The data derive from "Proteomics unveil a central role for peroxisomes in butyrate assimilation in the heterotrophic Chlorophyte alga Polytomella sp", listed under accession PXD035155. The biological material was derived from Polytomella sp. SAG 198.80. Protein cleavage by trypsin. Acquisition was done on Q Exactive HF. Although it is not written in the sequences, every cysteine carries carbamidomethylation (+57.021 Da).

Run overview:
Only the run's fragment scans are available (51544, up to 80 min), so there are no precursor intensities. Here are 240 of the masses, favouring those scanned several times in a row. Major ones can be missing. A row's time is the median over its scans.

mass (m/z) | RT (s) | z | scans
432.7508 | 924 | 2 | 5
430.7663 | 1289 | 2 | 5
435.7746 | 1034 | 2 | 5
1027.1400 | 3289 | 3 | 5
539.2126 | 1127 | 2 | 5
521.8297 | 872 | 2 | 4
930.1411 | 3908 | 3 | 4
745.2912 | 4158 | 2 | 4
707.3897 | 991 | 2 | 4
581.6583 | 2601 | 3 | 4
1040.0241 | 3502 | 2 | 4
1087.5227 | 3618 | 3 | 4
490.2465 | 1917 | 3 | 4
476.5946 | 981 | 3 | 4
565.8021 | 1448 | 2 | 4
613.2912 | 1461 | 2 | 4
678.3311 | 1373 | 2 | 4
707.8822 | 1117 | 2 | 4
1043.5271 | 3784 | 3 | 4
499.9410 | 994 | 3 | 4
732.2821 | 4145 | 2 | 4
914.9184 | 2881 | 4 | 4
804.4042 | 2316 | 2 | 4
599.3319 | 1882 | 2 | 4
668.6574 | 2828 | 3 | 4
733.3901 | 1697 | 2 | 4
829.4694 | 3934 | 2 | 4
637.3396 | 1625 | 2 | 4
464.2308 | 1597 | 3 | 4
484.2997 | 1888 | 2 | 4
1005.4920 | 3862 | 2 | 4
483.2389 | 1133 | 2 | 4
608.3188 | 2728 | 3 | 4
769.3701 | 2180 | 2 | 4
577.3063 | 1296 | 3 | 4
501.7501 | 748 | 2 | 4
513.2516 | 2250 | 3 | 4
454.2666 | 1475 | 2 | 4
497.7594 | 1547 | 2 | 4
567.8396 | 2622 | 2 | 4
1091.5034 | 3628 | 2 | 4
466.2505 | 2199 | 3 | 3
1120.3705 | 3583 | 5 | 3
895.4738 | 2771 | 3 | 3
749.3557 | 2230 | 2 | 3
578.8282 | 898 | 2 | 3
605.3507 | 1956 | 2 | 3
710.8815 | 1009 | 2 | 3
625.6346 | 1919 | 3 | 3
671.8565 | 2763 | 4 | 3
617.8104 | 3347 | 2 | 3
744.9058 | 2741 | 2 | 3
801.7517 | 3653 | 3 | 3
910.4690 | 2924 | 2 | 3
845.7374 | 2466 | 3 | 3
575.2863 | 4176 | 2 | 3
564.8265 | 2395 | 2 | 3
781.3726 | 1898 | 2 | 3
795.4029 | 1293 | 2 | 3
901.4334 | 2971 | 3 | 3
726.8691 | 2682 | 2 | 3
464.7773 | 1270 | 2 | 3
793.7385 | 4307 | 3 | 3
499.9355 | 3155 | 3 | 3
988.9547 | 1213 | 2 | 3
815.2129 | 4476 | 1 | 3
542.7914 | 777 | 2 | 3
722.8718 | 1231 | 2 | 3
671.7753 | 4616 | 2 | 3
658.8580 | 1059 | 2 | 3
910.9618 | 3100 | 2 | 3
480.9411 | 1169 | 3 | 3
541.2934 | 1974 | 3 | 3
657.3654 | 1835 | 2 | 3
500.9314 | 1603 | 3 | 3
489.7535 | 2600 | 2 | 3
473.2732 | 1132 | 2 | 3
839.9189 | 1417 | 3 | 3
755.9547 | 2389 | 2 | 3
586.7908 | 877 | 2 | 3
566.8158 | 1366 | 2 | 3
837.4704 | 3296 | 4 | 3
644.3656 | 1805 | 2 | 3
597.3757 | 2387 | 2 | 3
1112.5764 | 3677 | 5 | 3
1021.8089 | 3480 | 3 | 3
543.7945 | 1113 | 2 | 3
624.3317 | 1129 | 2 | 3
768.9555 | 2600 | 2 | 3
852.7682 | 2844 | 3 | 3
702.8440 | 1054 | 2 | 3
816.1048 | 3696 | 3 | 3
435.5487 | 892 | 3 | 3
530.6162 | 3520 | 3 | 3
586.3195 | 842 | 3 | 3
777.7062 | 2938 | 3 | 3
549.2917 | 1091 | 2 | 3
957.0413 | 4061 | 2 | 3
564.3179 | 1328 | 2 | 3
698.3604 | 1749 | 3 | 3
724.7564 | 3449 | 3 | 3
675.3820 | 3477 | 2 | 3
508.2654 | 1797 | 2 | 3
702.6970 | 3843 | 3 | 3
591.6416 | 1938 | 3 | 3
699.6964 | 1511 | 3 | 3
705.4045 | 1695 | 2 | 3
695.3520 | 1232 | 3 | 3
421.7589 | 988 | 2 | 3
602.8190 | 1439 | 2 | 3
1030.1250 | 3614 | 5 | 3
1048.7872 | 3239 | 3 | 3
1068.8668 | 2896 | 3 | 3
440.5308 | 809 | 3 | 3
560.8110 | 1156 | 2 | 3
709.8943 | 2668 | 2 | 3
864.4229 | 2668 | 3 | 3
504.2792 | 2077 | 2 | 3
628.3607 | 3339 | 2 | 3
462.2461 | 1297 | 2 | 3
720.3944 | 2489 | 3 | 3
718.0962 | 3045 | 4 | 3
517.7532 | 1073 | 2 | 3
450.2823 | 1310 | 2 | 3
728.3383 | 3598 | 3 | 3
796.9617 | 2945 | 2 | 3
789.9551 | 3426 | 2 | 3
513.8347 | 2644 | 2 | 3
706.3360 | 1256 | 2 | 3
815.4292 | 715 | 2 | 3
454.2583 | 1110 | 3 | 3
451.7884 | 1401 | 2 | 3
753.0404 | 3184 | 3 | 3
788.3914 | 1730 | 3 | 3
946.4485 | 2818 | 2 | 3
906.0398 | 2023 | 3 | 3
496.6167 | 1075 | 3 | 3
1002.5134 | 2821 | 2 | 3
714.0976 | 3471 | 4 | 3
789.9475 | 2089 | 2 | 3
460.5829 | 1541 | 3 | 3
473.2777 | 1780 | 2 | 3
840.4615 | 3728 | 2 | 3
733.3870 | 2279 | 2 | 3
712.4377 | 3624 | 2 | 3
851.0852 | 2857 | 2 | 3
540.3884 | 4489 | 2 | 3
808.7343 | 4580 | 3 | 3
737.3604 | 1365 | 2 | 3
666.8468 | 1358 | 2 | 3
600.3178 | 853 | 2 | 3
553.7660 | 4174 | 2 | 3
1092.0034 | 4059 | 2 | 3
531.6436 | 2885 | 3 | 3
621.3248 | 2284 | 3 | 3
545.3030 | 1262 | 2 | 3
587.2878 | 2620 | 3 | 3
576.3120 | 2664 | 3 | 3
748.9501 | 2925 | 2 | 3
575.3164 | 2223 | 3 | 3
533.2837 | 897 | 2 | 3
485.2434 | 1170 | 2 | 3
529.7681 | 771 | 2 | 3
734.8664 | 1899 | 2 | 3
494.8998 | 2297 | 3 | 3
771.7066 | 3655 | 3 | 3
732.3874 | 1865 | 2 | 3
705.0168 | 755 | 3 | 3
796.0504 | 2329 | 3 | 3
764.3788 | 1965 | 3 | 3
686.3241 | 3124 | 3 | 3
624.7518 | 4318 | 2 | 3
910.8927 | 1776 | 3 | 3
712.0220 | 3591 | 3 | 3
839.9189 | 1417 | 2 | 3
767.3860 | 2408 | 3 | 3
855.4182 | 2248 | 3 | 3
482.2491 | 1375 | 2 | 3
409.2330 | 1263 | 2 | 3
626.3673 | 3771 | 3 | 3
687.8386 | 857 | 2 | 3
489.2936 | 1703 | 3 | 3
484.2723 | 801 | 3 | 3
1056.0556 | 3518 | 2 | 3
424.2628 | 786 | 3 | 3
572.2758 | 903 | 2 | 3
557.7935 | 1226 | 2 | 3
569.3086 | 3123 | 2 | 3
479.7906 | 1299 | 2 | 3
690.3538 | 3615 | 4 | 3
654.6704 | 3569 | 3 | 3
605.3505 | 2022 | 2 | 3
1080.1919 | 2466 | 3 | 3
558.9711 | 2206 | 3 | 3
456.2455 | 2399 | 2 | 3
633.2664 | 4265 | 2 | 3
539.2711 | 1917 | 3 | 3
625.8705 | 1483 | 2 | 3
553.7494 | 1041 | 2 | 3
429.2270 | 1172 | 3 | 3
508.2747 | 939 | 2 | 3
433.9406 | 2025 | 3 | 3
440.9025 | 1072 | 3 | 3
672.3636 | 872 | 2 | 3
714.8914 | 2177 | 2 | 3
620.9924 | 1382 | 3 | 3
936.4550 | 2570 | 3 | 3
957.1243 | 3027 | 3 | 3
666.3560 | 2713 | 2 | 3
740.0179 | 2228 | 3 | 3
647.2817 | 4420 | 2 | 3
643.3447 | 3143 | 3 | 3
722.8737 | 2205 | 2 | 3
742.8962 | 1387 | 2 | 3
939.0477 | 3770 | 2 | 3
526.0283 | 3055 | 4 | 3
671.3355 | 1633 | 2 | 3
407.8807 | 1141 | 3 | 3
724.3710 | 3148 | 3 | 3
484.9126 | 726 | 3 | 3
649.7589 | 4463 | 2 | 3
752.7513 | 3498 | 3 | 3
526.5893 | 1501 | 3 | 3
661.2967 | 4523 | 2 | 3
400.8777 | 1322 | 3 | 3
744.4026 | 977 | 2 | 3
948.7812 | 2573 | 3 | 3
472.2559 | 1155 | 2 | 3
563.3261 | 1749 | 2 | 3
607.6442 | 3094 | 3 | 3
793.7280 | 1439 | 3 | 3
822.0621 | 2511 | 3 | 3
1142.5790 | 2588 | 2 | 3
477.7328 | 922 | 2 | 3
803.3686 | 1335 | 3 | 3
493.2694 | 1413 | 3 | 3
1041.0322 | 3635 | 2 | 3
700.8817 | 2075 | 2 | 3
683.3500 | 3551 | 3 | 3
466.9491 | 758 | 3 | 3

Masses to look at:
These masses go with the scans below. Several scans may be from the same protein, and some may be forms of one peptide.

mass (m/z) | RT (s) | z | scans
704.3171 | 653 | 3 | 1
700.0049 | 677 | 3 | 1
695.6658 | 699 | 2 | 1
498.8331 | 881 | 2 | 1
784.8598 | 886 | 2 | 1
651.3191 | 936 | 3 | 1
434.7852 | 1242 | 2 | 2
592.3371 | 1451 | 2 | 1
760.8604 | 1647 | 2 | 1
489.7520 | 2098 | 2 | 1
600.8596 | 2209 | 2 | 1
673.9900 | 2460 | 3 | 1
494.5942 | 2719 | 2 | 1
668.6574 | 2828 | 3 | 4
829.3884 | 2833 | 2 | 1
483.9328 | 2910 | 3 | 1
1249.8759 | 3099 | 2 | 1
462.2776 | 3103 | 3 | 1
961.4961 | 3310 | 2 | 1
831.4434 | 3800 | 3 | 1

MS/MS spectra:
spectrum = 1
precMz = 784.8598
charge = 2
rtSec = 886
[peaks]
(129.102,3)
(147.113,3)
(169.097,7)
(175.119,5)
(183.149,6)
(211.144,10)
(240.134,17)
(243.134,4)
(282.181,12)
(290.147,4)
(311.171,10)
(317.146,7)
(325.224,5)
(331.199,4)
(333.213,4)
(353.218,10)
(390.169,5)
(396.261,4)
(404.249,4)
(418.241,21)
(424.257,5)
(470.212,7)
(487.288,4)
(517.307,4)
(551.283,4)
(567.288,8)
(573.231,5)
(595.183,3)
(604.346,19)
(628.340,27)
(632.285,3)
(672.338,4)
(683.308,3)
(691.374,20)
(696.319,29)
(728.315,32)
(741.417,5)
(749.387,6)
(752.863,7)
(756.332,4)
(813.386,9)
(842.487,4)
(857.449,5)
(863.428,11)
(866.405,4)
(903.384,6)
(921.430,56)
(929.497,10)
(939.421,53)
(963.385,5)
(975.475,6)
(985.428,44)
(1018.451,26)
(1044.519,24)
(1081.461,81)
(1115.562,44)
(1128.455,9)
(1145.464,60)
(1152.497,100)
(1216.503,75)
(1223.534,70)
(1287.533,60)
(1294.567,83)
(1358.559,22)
Match: LPAAACGDM[Dioxidation]VM[Oxidation]ASVK
ID confidence: 90%
Lower-ranked matches: none
Peak identities:
mz,ion
147.113,y1+
333.213,y3+
404.249,y4+
551.283,y5+
813.386,y7+
985.428,y9+
1145.464,y10+
573.231,y10++
1216.503,y11+
1287.533,y12+
1358.559,y13+
728.315,y14++
211.144,b2+
282.181,b3+
353.218,b4+
424.257,b5+
756.332,b8+
129.102,y1-H2O+
487.288,y5-CH4SO+
749.387,y7-CH4SO+
921.430,y9-CH4SO+
1081.461,y10-CH4SO+
1128.455,y10-NH3+
1152.497,y11-CH4SO+
1223.534,y12-CH4SO+
1294.567,y13-CH4SO+
696.319,y14-CH4SO++
183.149,a2+
325.224,a4+
396.261,a5+
752.863,precursor-CH4SO++
240.134,internal PAA
311.171,internal PAAA

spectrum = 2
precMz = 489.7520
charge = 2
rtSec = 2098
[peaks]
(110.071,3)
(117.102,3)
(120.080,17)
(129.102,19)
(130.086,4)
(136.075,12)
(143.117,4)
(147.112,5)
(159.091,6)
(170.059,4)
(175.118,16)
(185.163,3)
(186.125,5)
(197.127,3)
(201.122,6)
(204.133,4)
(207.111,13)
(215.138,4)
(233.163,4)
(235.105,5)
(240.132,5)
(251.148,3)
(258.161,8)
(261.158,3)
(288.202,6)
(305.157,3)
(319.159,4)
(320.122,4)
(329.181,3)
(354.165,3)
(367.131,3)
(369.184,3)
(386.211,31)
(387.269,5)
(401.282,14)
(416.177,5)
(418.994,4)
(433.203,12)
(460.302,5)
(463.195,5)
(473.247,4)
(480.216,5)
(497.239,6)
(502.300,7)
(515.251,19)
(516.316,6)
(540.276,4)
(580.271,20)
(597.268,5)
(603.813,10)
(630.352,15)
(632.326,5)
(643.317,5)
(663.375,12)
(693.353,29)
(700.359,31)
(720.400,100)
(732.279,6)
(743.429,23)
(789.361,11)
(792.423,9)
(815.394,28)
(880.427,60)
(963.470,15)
Match: WVLFNDGK
ID confidence: 99%
Lower-ranked matches: none
Peak identities:
mz,ion
147.112,y1+
204.133,y2+
319.159,y3+
433.203,y4+
580.271,y5+
693.353,y6+
792.423,y7+
129.102,y1-H2O+
130.086,y1-NH3+
186.125,y2-H2O+
416.177,y4-NH3+
643.317,b5-NH3+
258.161,a2+
120.080,immonium F
159.091,immonium W

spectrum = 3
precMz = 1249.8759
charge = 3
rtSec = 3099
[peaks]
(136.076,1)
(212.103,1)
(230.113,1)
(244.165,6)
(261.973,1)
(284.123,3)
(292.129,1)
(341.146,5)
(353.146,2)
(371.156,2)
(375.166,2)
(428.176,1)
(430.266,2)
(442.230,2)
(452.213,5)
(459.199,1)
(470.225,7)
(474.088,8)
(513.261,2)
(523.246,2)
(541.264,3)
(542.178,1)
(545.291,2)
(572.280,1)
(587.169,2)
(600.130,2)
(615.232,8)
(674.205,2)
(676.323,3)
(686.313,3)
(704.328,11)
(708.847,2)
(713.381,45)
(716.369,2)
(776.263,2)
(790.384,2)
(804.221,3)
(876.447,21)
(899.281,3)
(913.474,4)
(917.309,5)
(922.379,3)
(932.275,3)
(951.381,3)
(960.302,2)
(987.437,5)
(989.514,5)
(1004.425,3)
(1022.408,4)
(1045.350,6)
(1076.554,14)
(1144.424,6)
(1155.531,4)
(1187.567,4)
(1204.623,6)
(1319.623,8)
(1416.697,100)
Match: none found

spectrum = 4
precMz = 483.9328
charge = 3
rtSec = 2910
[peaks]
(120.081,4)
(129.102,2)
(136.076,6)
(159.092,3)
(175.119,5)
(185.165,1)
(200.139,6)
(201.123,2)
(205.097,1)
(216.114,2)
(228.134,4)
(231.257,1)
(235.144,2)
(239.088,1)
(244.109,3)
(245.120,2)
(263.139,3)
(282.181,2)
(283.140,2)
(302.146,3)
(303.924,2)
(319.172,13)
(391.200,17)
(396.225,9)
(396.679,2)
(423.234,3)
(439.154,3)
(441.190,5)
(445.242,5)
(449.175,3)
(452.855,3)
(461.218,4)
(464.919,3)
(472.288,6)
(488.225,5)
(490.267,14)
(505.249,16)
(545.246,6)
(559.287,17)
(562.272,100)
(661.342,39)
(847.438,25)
Match: NLYVISVVGWGSR
ID confidence: 99%
Lower-ranked matches: none
Peak identities:
mz,ion
175.119,y1+
319.172,y3+
505.249,y4+
562.272,y5+
661.342,y6+
847.438,y8+
228.134,b2+
391.200,b3+
490.267,b4+
245.120,y2-NH3+
302.146,y3-NH3+
488.225,y4-NH3+
545.246,y5-NH3+
200.139,a2+
201.123,internal IS
216.114,internal GW-CO
235.144,internal YV-CO
244.109,internal GW
263.139,internal YV
136.076,immonium Y
159.092,immonium W

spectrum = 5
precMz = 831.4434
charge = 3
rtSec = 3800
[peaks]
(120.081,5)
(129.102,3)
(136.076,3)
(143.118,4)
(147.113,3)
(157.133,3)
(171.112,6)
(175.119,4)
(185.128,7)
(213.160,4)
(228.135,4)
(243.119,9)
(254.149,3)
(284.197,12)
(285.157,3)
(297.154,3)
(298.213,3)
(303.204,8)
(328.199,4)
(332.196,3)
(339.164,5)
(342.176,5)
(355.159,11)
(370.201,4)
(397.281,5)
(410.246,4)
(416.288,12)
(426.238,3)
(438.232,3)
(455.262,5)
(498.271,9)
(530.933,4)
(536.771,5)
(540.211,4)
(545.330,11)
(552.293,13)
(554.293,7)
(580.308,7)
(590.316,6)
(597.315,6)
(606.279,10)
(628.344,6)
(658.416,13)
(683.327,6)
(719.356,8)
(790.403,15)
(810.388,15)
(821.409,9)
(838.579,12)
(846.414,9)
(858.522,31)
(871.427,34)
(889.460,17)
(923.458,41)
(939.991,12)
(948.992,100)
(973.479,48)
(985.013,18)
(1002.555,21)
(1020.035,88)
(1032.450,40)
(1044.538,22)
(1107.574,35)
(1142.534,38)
Match: EATHINSGLLALGNVIVALSAEDGK
ID confidence: 80%
Lower-ranked matches: anything else [20%]
Peak identities:
mz,ion
147.113,y1+
606.279,y6+
719.356,y7+
790.403,y8+
889.460,y9+
1002.555,y10+
810.388,b8+
923.458,b9+
1107.574,b11+
554.293,b11++
129.102,y1-H2O+

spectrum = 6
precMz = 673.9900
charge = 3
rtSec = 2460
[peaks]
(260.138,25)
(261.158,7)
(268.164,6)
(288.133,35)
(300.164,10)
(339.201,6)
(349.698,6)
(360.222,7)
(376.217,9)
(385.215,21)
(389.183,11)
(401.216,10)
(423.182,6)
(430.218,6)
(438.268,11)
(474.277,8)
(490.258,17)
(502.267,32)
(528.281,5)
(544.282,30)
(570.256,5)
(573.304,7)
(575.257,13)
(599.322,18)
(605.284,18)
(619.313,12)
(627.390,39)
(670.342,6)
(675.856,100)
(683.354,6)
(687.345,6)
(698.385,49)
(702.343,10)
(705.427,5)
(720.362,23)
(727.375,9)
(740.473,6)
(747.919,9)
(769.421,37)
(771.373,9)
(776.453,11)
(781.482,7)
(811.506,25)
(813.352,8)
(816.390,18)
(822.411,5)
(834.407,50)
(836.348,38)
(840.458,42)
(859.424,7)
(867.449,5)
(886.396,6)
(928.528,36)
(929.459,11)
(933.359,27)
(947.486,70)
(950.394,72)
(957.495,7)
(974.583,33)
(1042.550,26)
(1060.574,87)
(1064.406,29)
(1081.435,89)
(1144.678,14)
Match: M[Oxidation]ALGLPVAAVMNCADNTGAK
ID confidence: 99%
Lower-ranked matches: none
Peak identities:
mz,ion
376.217,y4+
490.258,y5+
605.284,y6+
836.348,y8+
950.394,y9+
1081.435,y10+
816.390,y16++
389.183,b4+
502.267,b5+
599.322,b6+
698.385,b7+
769.421,b8+
840.458,b9+
933.359,y9-NH3+
1064.406,y10-NH3+
268.164,b3-CH4SO+
438.268,b5-CH4SO+
705.427,b8-CH4SO+
339.201,internal PVAA

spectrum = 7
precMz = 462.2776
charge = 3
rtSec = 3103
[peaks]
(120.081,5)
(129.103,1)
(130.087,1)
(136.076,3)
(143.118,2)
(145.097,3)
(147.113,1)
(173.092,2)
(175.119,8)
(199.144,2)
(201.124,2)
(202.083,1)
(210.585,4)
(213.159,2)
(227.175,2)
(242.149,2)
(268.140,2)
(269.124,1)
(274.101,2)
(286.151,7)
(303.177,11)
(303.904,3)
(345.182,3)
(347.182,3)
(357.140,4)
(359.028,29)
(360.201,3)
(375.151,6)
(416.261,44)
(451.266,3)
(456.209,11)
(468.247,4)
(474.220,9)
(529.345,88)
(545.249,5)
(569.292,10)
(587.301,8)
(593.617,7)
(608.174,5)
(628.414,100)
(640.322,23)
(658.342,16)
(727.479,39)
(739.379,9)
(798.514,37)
Match: SASDILAVVLLQR
ID confidence: 75%
Lower-ranked matches: anything else [25%]
Peak identities:
mz,ion
175.119,y1+
303.177,y2+
416.261,y3+
529.345,y4+
628.414,y5+
727.479,y6+
798.514,y7+
474.220,b5+
587.301,b6+
658.342,b7+
286.151,y2-NH3+
456.209,b5-H2O+
569.292,b6-H2O+
640.322,b7-H2O+
199.144,internal VV
213.159,internal VL
227.175,internal IL
242.149,internal LQ
274.101,internal ASD

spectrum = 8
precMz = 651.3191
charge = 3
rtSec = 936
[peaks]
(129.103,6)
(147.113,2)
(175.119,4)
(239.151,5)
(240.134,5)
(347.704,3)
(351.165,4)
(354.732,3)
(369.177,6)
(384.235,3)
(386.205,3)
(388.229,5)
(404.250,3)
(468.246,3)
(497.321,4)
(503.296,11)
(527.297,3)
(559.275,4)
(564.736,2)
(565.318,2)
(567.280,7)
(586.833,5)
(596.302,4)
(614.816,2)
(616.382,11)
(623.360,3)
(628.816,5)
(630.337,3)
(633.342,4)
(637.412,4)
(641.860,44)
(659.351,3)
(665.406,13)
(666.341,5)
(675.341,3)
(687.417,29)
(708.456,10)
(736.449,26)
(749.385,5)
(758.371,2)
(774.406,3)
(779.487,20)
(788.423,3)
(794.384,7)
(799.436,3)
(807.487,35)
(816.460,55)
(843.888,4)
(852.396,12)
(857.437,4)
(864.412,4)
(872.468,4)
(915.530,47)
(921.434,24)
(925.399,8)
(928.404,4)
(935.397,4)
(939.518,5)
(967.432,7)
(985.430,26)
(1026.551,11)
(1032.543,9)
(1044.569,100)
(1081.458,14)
Compared with scan 1, the neutral mass is about 383.23 Da heavier. Recurring here: that scan's y1+, y4+ and y9+. Shifted by that mass: that scan's b3+ to 665.406 (b6+ here), b4+ to 736.449 (b7+ here), b5+ to 807.487 (b8+ here).
Match: LNRLPAAACGDM[Oxidation]VM[Dioxidation]ASVK
ID confidence: 90%
Lower-ranked matches: none
Peak identities:
mz,ion
147.113,y1+
404.250,y4+
567.280,y5+
666.341,y6+
928.404,y8+
985.430,y9+
384.235,b3+
497.321,b4+
665.406,b6+
736.449,b7+
807.487,b8+
129.103,y1-H2O+
749.385,y7-CH4SO+
864.412,y8-CH4SO+
921.434,y9-CH4SO+
967.432,y9-H2O+
1081.458,y10-CH4SO+
637.412,a6+
708.456,a7+
779.487,a8+

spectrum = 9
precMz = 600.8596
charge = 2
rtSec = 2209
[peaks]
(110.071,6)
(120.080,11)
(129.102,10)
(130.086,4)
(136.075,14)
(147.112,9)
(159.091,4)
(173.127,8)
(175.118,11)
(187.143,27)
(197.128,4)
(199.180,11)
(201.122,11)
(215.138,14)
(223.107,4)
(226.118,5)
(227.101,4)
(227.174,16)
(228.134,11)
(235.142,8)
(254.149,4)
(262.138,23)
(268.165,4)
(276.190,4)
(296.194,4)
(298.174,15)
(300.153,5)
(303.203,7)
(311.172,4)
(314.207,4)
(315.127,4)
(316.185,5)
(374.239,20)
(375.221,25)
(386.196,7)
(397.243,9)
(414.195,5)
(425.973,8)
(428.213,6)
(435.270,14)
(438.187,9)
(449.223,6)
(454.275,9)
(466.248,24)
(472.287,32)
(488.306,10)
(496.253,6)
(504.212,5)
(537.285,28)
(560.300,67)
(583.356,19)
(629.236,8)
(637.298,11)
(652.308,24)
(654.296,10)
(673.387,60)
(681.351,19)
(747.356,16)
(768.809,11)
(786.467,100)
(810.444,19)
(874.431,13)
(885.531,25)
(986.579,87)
Match: TLTVLLGEAGVK
ID confidence: 99%
Lower-ranked matches: none
Peak identities:
mz,ion
147.112,y1+
303.203,y3+
374.239,y4+
560.300,y6+
673.387,y7+
786.467,y8+
885.531,y9+
986.579,y10+
215.138,b2+
316.185,b3+
129.102,y1-H2O+
130.086,y1-NH3+
197.128,b2-H2O+
298.174,b3-H2O+
397.243,b4-H2O+
187.143,a2+
173.127,internal TV-CO
199.180,internal LL-CO
201.122,internal TV
227.174,internal LL
228.134,internal AGV
296.194,internal LTV-H2O
300.153,internal LGE
314.207,internal LTV
315.127,internal GEAG

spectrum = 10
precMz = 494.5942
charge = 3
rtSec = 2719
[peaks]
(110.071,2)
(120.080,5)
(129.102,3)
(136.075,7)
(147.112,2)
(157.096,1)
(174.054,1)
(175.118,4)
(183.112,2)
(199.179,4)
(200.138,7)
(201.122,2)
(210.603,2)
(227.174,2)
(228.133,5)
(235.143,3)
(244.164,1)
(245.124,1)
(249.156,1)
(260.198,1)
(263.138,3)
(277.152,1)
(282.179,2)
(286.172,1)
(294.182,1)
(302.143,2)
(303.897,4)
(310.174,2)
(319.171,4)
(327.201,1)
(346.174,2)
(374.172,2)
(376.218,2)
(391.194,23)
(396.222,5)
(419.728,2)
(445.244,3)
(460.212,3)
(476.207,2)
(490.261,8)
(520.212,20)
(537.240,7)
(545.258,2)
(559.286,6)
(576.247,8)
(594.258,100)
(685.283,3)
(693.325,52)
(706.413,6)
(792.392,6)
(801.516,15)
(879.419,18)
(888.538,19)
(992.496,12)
Against scan 4, the neutral mass is about 31.98 Da heavier. Recurring here: scan 4's b2+, b3+, b4+, y1+ and y3+. Shifted by that mass: scan 4's y4+ to 537.240, y5+ to 594.258, y6+ to 693.325, y8+ to 879.419.
Match: NLYVISVVGW[Dioxidation]GSR
ID confidence: 90%
Lower-ranked matches: none
Peak identities:
mz,ion
175.118,y1+
319.171,y3+
537.240,y4+
594.258,y5+
693.325,y6+
792.392,y7+
879.419,y8+
228.133,b2+
391.194,b3+
490.261,b4+
245.124,y2-NH3+
302.143,y3-NH3+
520.212,y4-NH3+
576.247,y5-H2O+
374.172,b3-NH3+
200.138,a2+
129.102,internal VG-CO
157.096,internal VG
183.112,internal IS-H2O
201.122,internal IS
235.143,internal YV-CO
249.156,internal LY-CO
263.138,internal YV
277.152,internal LY
286.172,internal SVV
376.218,internal LYV
136.075,immonium Y

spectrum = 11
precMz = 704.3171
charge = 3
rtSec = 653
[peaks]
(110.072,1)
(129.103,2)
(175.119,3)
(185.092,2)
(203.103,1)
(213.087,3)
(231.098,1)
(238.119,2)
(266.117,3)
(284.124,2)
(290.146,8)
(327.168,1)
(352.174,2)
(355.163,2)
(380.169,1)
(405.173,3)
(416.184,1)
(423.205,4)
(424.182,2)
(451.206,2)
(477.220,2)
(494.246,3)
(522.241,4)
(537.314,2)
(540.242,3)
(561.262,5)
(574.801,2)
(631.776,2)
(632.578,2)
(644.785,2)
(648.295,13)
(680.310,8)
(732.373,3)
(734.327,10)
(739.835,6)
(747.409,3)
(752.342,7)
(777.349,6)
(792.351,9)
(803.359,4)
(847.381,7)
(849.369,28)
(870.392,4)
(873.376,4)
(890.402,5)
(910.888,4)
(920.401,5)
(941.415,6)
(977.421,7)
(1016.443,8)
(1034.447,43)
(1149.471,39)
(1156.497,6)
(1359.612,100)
Match: ETAANAGHPIN[Deamidated]GGAGSGSGVDDR
ID confidence: 99%
Lower-ranked matches: none
Peak identities:
mz,ion
175.119,y1+
290.146,y2+
405.173,y3+
561.262,y5+
648.295,y6+
792.351,y8+
920.401,y10+
977.421,y11+
1034.447,y12+
1149.471,y13+
631.776,y14++
1359.612,y15+
680.310,y15++
777.349,y17++
231.098,b2+
1016.443,y12-H2O+
739.835,y16-H2O++
213.087,b2-H2O+
284.124,b3-H2O+
355.163,b4-H2O+
540.242,b6-H2O+
734.327,b8-H2O+
416.184,b9-H2O++
203.103,a2+
380.169,internal NAGH
110.072,immonium H

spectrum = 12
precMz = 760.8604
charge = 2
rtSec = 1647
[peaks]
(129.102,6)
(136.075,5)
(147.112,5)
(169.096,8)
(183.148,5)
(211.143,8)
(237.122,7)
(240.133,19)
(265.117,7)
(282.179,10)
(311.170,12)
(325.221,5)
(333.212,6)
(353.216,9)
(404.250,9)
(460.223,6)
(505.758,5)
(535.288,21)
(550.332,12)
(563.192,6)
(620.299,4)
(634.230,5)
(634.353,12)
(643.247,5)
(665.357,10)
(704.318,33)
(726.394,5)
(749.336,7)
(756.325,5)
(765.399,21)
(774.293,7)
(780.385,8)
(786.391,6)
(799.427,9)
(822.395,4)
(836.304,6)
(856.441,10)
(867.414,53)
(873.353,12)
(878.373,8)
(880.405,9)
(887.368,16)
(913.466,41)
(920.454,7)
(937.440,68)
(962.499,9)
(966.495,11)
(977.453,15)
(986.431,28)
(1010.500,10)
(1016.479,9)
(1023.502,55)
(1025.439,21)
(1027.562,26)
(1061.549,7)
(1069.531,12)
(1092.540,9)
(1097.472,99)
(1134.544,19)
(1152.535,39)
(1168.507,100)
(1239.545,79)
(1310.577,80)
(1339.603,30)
Relative to scan 1, the neutral mass is about 48.00 Da lighter. Recurring here: scan 1's b2+, b3+, b4+, b8+, y1+, y3+ and y4+. Shifted by that mass: that scan's y7+ to 765.399, y9+ to 937.440, y10+ to 1097.472, y11+ to 1168.507, y12+ to 1239.545.
Match: LPAAACGDMVMASVK
ID confidence: 99%
Lower-ranked matches: none
Peak identities:
mz,ion
147.112,y1+
333.212,y3+
404.250,y4+
535.288,y5+
634.353,y6+
765.399,y7+
937.440,y9+
1097.472,y10+
1168.507,y11+
1239.545,y12+
1310.577,y13+
704.318,y14++
211.143,b2+
282.179,b3+
353.216,b4+
756.325,b8+
887.368,b9+
986.431,b10+
129.102,y1-H2O+
460.223,y9-H2O++
183.148,a2+
325.221,a4+
169.096,internal PA
240.133,internal PAA
311.170,internal PAAA

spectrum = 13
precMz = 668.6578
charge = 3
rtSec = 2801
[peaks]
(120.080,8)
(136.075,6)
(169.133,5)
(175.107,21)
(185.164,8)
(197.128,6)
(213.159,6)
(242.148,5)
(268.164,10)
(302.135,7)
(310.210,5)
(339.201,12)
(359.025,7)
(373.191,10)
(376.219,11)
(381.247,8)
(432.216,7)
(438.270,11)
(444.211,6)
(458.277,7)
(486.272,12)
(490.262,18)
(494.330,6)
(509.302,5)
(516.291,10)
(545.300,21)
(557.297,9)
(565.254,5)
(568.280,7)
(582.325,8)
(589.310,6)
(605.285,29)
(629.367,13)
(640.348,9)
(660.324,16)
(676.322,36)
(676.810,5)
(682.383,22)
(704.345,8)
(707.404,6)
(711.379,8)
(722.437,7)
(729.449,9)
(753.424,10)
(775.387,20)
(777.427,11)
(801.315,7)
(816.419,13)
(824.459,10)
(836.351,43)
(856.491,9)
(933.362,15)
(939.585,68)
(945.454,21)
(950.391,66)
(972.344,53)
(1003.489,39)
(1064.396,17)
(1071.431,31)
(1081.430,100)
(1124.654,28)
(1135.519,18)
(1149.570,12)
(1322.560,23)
Relative to scan 6, this peptide measures about 16.00 Da lighter. Recurring here: that scan's y4+, y5+, y6+, y8+, y9+ and y10+. Shifted by that mass: scan 6's b4+ to 373.191, b5+ to 486.272, b7+ to 682.383, b8+ to 753.424, b9+ to 824.459.
Match: MALGLPVAAVMNCADNTGAK
ID confidence: 99%
Lower-ranked matches: none
Peak identities:
mz,ion
376.219,y4+
490.262,y5+
605.285,y6+
676.322,y7+
836.351,y8+
950.391,y9+
1081.430,y10+
1322.560,y13+
373.191,b4+
486.272,b5+
682.383,b7+
753.424,b8+
824.459,b9+
933.362,y9-NH3+
1064.396,y10-NH3+
458.277,a5+
169.133,internal PV-CO
197.128,internal PV
242.148,internal ALG
268.164,internal GLP
310.210,internal LPV
339.201,internal PVAA
381.247,internal LGLP
438.270,internal PVAAV

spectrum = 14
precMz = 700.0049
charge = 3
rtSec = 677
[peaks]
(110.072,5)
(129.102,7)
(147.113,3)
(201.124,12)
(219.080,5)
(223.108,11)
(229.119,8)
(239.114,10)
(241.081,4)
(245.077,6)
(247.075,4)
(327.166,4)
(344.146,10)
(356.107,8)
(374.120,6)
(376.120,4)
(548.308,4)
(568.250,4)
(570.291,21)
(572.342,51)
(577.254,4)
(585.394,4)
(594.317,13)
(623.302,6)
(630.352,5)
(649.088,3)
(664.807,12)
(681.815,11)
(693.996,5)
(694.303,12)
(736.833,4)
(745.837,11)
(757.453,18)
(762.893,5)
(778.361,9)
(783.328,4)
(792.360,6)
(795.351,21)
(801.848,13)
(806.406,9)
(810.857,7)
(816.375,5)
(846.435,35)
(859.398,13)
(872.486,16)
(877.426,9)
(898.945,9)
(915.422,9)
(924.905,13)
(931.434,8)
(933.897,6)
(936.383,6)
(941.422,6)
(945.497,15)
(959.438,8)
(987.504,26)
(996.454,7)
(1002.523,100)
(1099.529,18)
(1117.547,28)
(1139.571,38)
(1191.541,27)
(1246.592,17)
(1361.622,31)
Match: THTM[Oxidation]SGGTGIHGVSETGVTPR
ID confidence: 90%
Lower-ranked matches: none
Peak identities:
mz,ion
630.352,y6+
846.435,y8+
945.497,y9+
1002.523,y10+
1139.571,y11+
570.291,y11++
762.893,y16++
806.406,y17++
239.114,b2+
959.438,b10+
577.254,b12++
941.422,b10-H2O+
568.250,b12-H2O++
931.434,a10+
693.996,precursor-H2O+++
110.072,immonium H

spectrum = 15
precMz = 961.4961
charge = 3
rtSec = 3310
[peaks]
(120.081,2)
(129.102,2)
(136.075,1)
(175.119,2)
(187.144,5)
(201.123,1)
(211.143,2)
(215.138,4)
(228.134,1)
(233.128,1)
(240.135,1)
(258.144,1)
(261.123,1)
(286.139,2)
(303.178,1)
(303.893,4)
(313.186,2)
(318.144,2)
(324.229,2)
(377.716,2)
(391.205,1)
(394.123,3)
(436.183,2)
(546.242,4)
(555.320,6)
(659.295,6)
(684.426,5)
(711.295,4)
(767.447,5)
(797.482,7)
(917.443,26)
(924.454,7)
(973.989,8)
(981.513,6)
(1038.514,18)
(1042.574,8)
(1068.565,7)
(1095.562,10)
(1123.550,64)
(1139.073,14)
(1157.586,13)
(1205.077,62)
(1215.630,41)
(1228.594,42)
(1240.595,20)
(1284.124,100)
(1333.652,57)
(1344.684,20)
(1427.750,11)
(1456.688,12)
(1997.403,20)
Match: TIVSAYGLELYNEELRDLAIAPCNR selected as M+2
ID confidence: 90%
Lower-ranked matches: none
Peak identities:
mz,ion
175.119,y1+
546.242,y4+
1427.750,y12+
917.443,y15++
973.989,y16++
1038.514,y17++
1123.550,y19++
1205.077,y20++
1240.595,y21++
1284.124,y22++
1333.652,y23++
215.138,b2+
1344.684,b24-H2O++
187.144,a2+
240.135,internal VSA-H2O
258.144,internal VSA
136.075,immonium Y

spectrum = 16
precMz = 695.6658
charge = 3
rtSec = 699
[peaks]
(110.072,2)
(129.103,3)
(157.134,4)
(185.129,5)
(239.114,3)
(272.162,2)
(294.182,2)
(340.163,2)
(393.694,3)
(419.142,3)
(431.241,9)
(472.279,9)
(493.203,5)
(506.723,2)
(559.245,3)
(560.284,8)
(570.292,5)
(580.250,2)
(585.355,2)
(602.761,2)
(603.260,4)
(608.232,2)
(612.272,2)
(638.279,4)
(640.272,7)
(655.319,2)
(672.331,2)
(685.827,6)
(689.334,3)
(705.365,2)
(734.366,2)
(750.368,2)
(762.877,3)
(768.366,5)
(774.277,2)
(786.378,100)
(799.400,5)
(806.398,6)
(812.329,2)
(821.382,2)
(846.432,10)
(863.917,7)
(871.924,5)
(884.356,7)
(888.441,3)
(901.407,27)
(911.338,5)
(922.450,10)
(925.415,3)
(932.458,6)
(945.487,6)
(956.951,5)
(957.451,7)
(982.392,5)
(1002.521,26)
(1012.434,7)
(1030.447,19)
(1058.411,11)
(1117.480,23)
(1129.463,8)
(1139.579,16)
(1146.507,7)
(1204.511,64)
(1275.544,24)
Match: THTMSGGTGIHGVSETGVTPR selected as M+3
ID confidence: 90%
Lower-ranked matches: none
Peak identities:
mz,ion
472.279,y4+
846.432,y8+
945.487,y9+
1002.521,y10+
1139.579,y11+
570.292,y11++
762.877,y16++
806.398,y17++
871.924,y18++
922.450,y19++
239.114,b2+
340.163,b3+
812.329,b9-H2O+
925.415,b10-H2O+
110.072,immonium H

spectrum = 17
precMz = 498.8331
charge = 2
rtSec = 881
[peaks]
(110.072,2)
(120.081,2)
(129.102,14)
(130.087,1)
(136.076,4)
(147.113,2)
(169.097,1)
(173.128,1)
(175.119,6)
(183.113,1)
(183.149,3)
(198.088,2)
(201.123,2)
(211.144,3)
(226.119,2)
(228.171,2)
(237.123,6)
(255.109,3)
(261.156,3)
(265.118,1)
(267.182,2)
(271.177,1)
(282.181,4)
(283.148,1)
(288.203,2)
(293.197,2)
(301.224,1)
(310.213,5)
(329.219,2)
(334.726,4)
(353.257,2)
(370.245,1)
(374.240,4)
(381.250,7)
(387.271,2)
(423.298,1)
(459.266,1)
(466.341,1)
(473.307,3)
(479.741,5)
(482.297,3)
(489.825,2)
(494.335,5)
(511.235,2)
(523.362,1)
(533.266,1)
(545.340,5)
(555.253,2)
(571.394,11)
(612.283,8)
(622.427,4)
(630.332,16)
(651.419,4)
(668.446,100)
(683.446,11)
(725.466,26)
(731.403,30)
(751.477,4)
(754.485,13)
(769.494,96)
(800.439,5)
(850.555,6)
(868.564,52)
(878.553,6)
Match: KVTPAIVIR
ID confidence: 99%
Lower-ranked matches: none
Peak identities:
mz,ion
175.119,y1+
288.203,y2+
387.271,y3+
571.394,y5+
668.446,y6+
334.726,y6++
769.494,y7+
868.564,y8+
228.171,b2+
329.219,b3+
271.177,y2-NH3+
370.245,y3-NH3+
651.419,y6-NH3+
751.477,y7-H2O+
850.555,y8-H2O+
211.144,b2-NH3+
301.224,a3+
489.825,precursor-H2O++
169.097,internal PA
173.128,internal VT-CO
183.113,internal VT-H2O
201.123,internal VT
282.181,internal PAI
381.250,internal PAIV
494.335,internal PAIVI

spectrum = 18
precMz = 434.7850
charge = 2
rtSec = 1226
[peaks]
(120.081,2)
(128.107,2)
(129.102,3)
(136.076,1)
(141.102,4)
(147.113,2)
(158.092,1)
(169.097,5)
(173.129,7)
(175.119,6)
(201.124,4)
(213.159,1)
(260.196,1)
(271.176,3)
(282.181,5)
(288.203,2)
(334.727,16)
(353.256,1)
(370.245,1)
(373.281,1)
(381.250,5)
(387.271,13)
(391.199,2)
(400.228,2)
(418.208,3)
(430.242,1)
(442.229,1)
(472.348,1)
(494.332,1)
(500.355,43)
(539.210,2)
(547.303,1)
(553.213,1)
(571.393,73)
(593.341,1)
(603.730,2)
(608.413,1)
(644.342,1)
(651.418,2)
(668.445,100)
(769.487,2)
Relative to scan 17, this peptide measures about 128.10 Da lighter. Shared peaks include that scan's y1+, y2+, y3+, y5+, y6+, y6++ and y7+. Shifted by that mass: that scan's b3+ to 201.124 (b2+ here).
Match: VTPAIVIR
ID confidence: 99%
Lower-ranked matches: none
Peak identities:
mz,ion
175.119,y1+
288.203,y2+
387.271,y3+
500.355,y4+
571.393,y5+
668.445,y6+
334.727,y6++
769.487,y7+
201.124,b2+
158.092,y1-NH3+
271.176,y2-NH3+
370.245,y3-NH3+
651.418,y6-NH3+
173.129,a2+
141.102,internal PA-CO
169.097,internal PA
213.159,internal IV
282.181,internal PAI
381.250,internal PAIV
494.332,internal PAIVI

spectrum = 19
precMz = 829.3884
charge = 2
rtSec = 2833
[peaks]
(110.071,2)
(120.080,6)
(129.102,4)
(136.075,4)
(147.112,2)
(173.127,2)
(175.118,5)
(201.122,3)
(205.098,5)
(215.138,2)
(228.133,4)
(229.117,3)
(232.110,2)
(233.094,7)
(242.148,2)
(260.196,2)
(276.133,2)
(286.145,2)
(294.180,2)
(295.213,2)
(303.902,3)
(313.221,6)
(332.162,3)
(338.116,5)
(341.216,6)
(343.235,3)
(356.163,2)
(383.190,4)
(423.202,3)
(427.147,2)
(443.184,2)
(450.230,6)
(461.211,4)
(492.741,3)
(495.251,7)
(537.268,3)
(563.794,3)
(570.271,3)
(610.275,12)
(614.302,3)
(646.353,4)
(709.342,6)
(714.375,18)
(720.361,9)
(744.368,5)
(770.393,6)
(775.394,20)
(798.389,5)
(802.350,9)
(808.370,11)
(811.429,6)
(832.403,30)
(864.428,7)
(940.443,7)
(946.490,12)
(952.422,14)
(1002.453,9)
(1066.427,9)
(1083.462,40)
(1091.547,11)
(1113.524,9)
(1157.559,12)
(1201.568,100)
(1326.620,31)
Match: TMVEIMNEVDSNFK selected as M+1
ID confidence: 99%
Lower-ranked matches: none
Peak identities:
mz,ion
147.112,y1+
294.180,y2+
495.251,y4+
610.275,y5+
709.342,y6+
952.422,y8+
1083.462,y9+
233.094,b2+
332.162,b3+
461.211,b4+
129.102,y1-H2O+
1066.427,y9-NH3+
443.184,b4-H2O+
802.350,b7-NH3+
205.098,a2+
120.080,immonium F

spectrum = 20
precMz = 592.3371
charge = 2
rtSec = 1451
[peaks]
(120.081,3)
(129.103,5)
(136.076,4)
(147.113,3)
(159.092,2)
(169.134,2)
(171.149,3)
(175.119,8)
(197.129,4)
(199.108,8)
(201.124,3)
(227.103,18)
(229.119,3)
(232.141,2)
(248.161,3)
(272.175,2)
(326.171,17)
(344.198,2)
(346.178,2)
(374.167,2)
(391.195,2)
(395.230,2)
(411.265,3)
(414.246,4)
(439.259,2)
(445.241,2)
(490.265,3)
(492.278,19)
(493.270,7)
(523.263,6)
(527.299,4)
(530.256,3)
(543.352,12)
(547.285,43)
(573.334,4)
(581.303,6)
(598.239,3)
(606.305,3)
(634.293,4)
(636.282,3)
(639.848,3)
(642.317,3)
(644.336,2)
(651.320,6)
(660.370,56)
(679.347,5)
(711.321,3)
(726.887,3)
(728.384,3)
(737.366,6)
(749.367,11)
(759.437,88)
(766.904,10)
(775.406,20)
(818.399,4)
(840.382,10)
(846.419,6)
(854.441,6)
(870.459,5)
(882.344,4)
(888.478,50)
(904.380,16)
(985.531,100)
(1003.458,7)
Match: VVPEVIGVTDR
ID confidence: 99%
Lower-ranked matches: none
Peak identities:
mz,ion
175.119,y1+
391.195,y3+
490.265,y4+
547.285,y5+
660.370,y6+
759.437,y7+
888.478,y8+
985.531,y9+
493.270,y9++
374.167,y3-NH3+
530.256,y5-NH3+
171.149,a2+
169.134,internal VP-CO
197.129,internal VP
199.108,internal PE-CO
201.124,internal VT
227.103,internal PE
229.119,internal EV
326.171,internal VPE
439.259,internal PEVI

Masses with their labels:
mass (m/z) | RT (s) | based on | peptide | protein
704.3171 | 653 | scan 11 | ETAANAGHPIN[Deamidated]GGAGSGSGVDDR | Protein kinase domain-containing protein (A0A7S0YBU5)
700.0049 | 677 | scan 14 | THTM[Oxidation]SGGTGIHGVSETGVTPR | Kinesin motor domain-containing protein (A0A7S0VKL0)
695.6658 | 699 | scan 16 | THTMSGGTGIHGVSETGVTPR selected as M+3 | Kinesin motor domain-containing protein (A0A7S0VKL0)
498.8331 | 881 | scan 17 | KVTPAIVIR | 60S ribosomal protein L23 (A0A7S0YIV3)
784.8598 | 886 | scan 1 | LPAAACGDM[Dioxidation]VM[Oxidation]ASVK | 60S ribosomal protein L23 (A0A7S0YIV3)
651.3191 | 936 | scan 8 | LNRLPAAACGDM[Oxidation]VM[Dioxidation]ASVK | 60S ribosomal protein L23 (A0A7S0YIV3)
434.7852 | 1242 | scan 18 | VTPAIVIR | 60S ribosomal protein L23 (A0A7S0YIV3)
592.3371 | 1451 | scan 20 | VVPEVIGVTDR | Kinesin motor domain-containing protein (A0A7S0VKL0)
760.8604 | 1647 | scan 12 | LPAAACGDMVMASVK | 60S ribosomal protein L23 (A0A7S0YIV3)
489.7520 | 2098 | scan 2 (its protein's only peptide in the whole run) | WVLFNDGK | Ubiquitinyl hydrolase 1 (A0A7S0VGW1) (rests on one peptide)
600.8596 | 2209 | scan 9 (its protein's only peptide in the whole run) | TLTVLLGEAGVK | Uncharacterized protein (A0A7S0UT97) (rests on one peptide)
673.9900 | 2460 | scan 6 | M[Oxidation]ALGLPVAAVMNCADNTGAK | 60S ribosomal protein L23 (A0A7S0YIV3)
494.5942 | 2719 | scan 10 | NLYVISVVGW[Dioxidation]GSR | 60S ribosomal protein L23 (A0A7S0YIV3)
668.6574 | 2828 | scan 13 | MALGLPVAAVMNCADNTGAK | 60S ribosomal protein L23 (A0A7S0YIV3)
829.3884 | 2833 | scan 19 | TMVEIMNEVDSNFK selected as M+1 | Kinesin motor domain-containing protein (A0A7S0VKL0)
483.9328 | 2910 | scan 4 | NLYVISVVGWGSR | 60S ribosomal protein L23 (A0A7S0YIV3)
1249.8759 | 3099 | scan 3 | not assigned | -
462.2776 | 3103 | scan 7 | SASDILAVVLLQR (uncertain) | -
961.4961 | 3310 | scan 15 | TIVSAYGLELYNEELRDLAIAPCNR selected as M+2 | Kinesin motor domain-containing protein (A0A7S0VKL0)
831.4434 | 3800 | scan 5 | EATHINSGLLALGNVIVALSAEDGK (uncertain) | Kinesin motor domain-containing protein (A0A7S0VKL0), if the peptide is right

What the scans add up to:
- Scans 1, 4, 6, 8, 10, 12, 13, 17 and 18: 6 peptides of 60S ribosomal protein L23 (PPAR00522_LOCUS13739, A0A7S0YIV3, Polytomella parva). These scans cover residues 16-66 and 75-83 of its 140 residues.
- Scans 14, 15, 16, 19 and 20: 4 peptides of Kinesin motor domain-containing protein (PPAR00522_LOCUS20136, A0A7S0VKL0, Polytomella parva). These scans cover residues 113-133, 155-179, 208-218 and 262-275 of its 664 residues. Scan 5 may belong here too.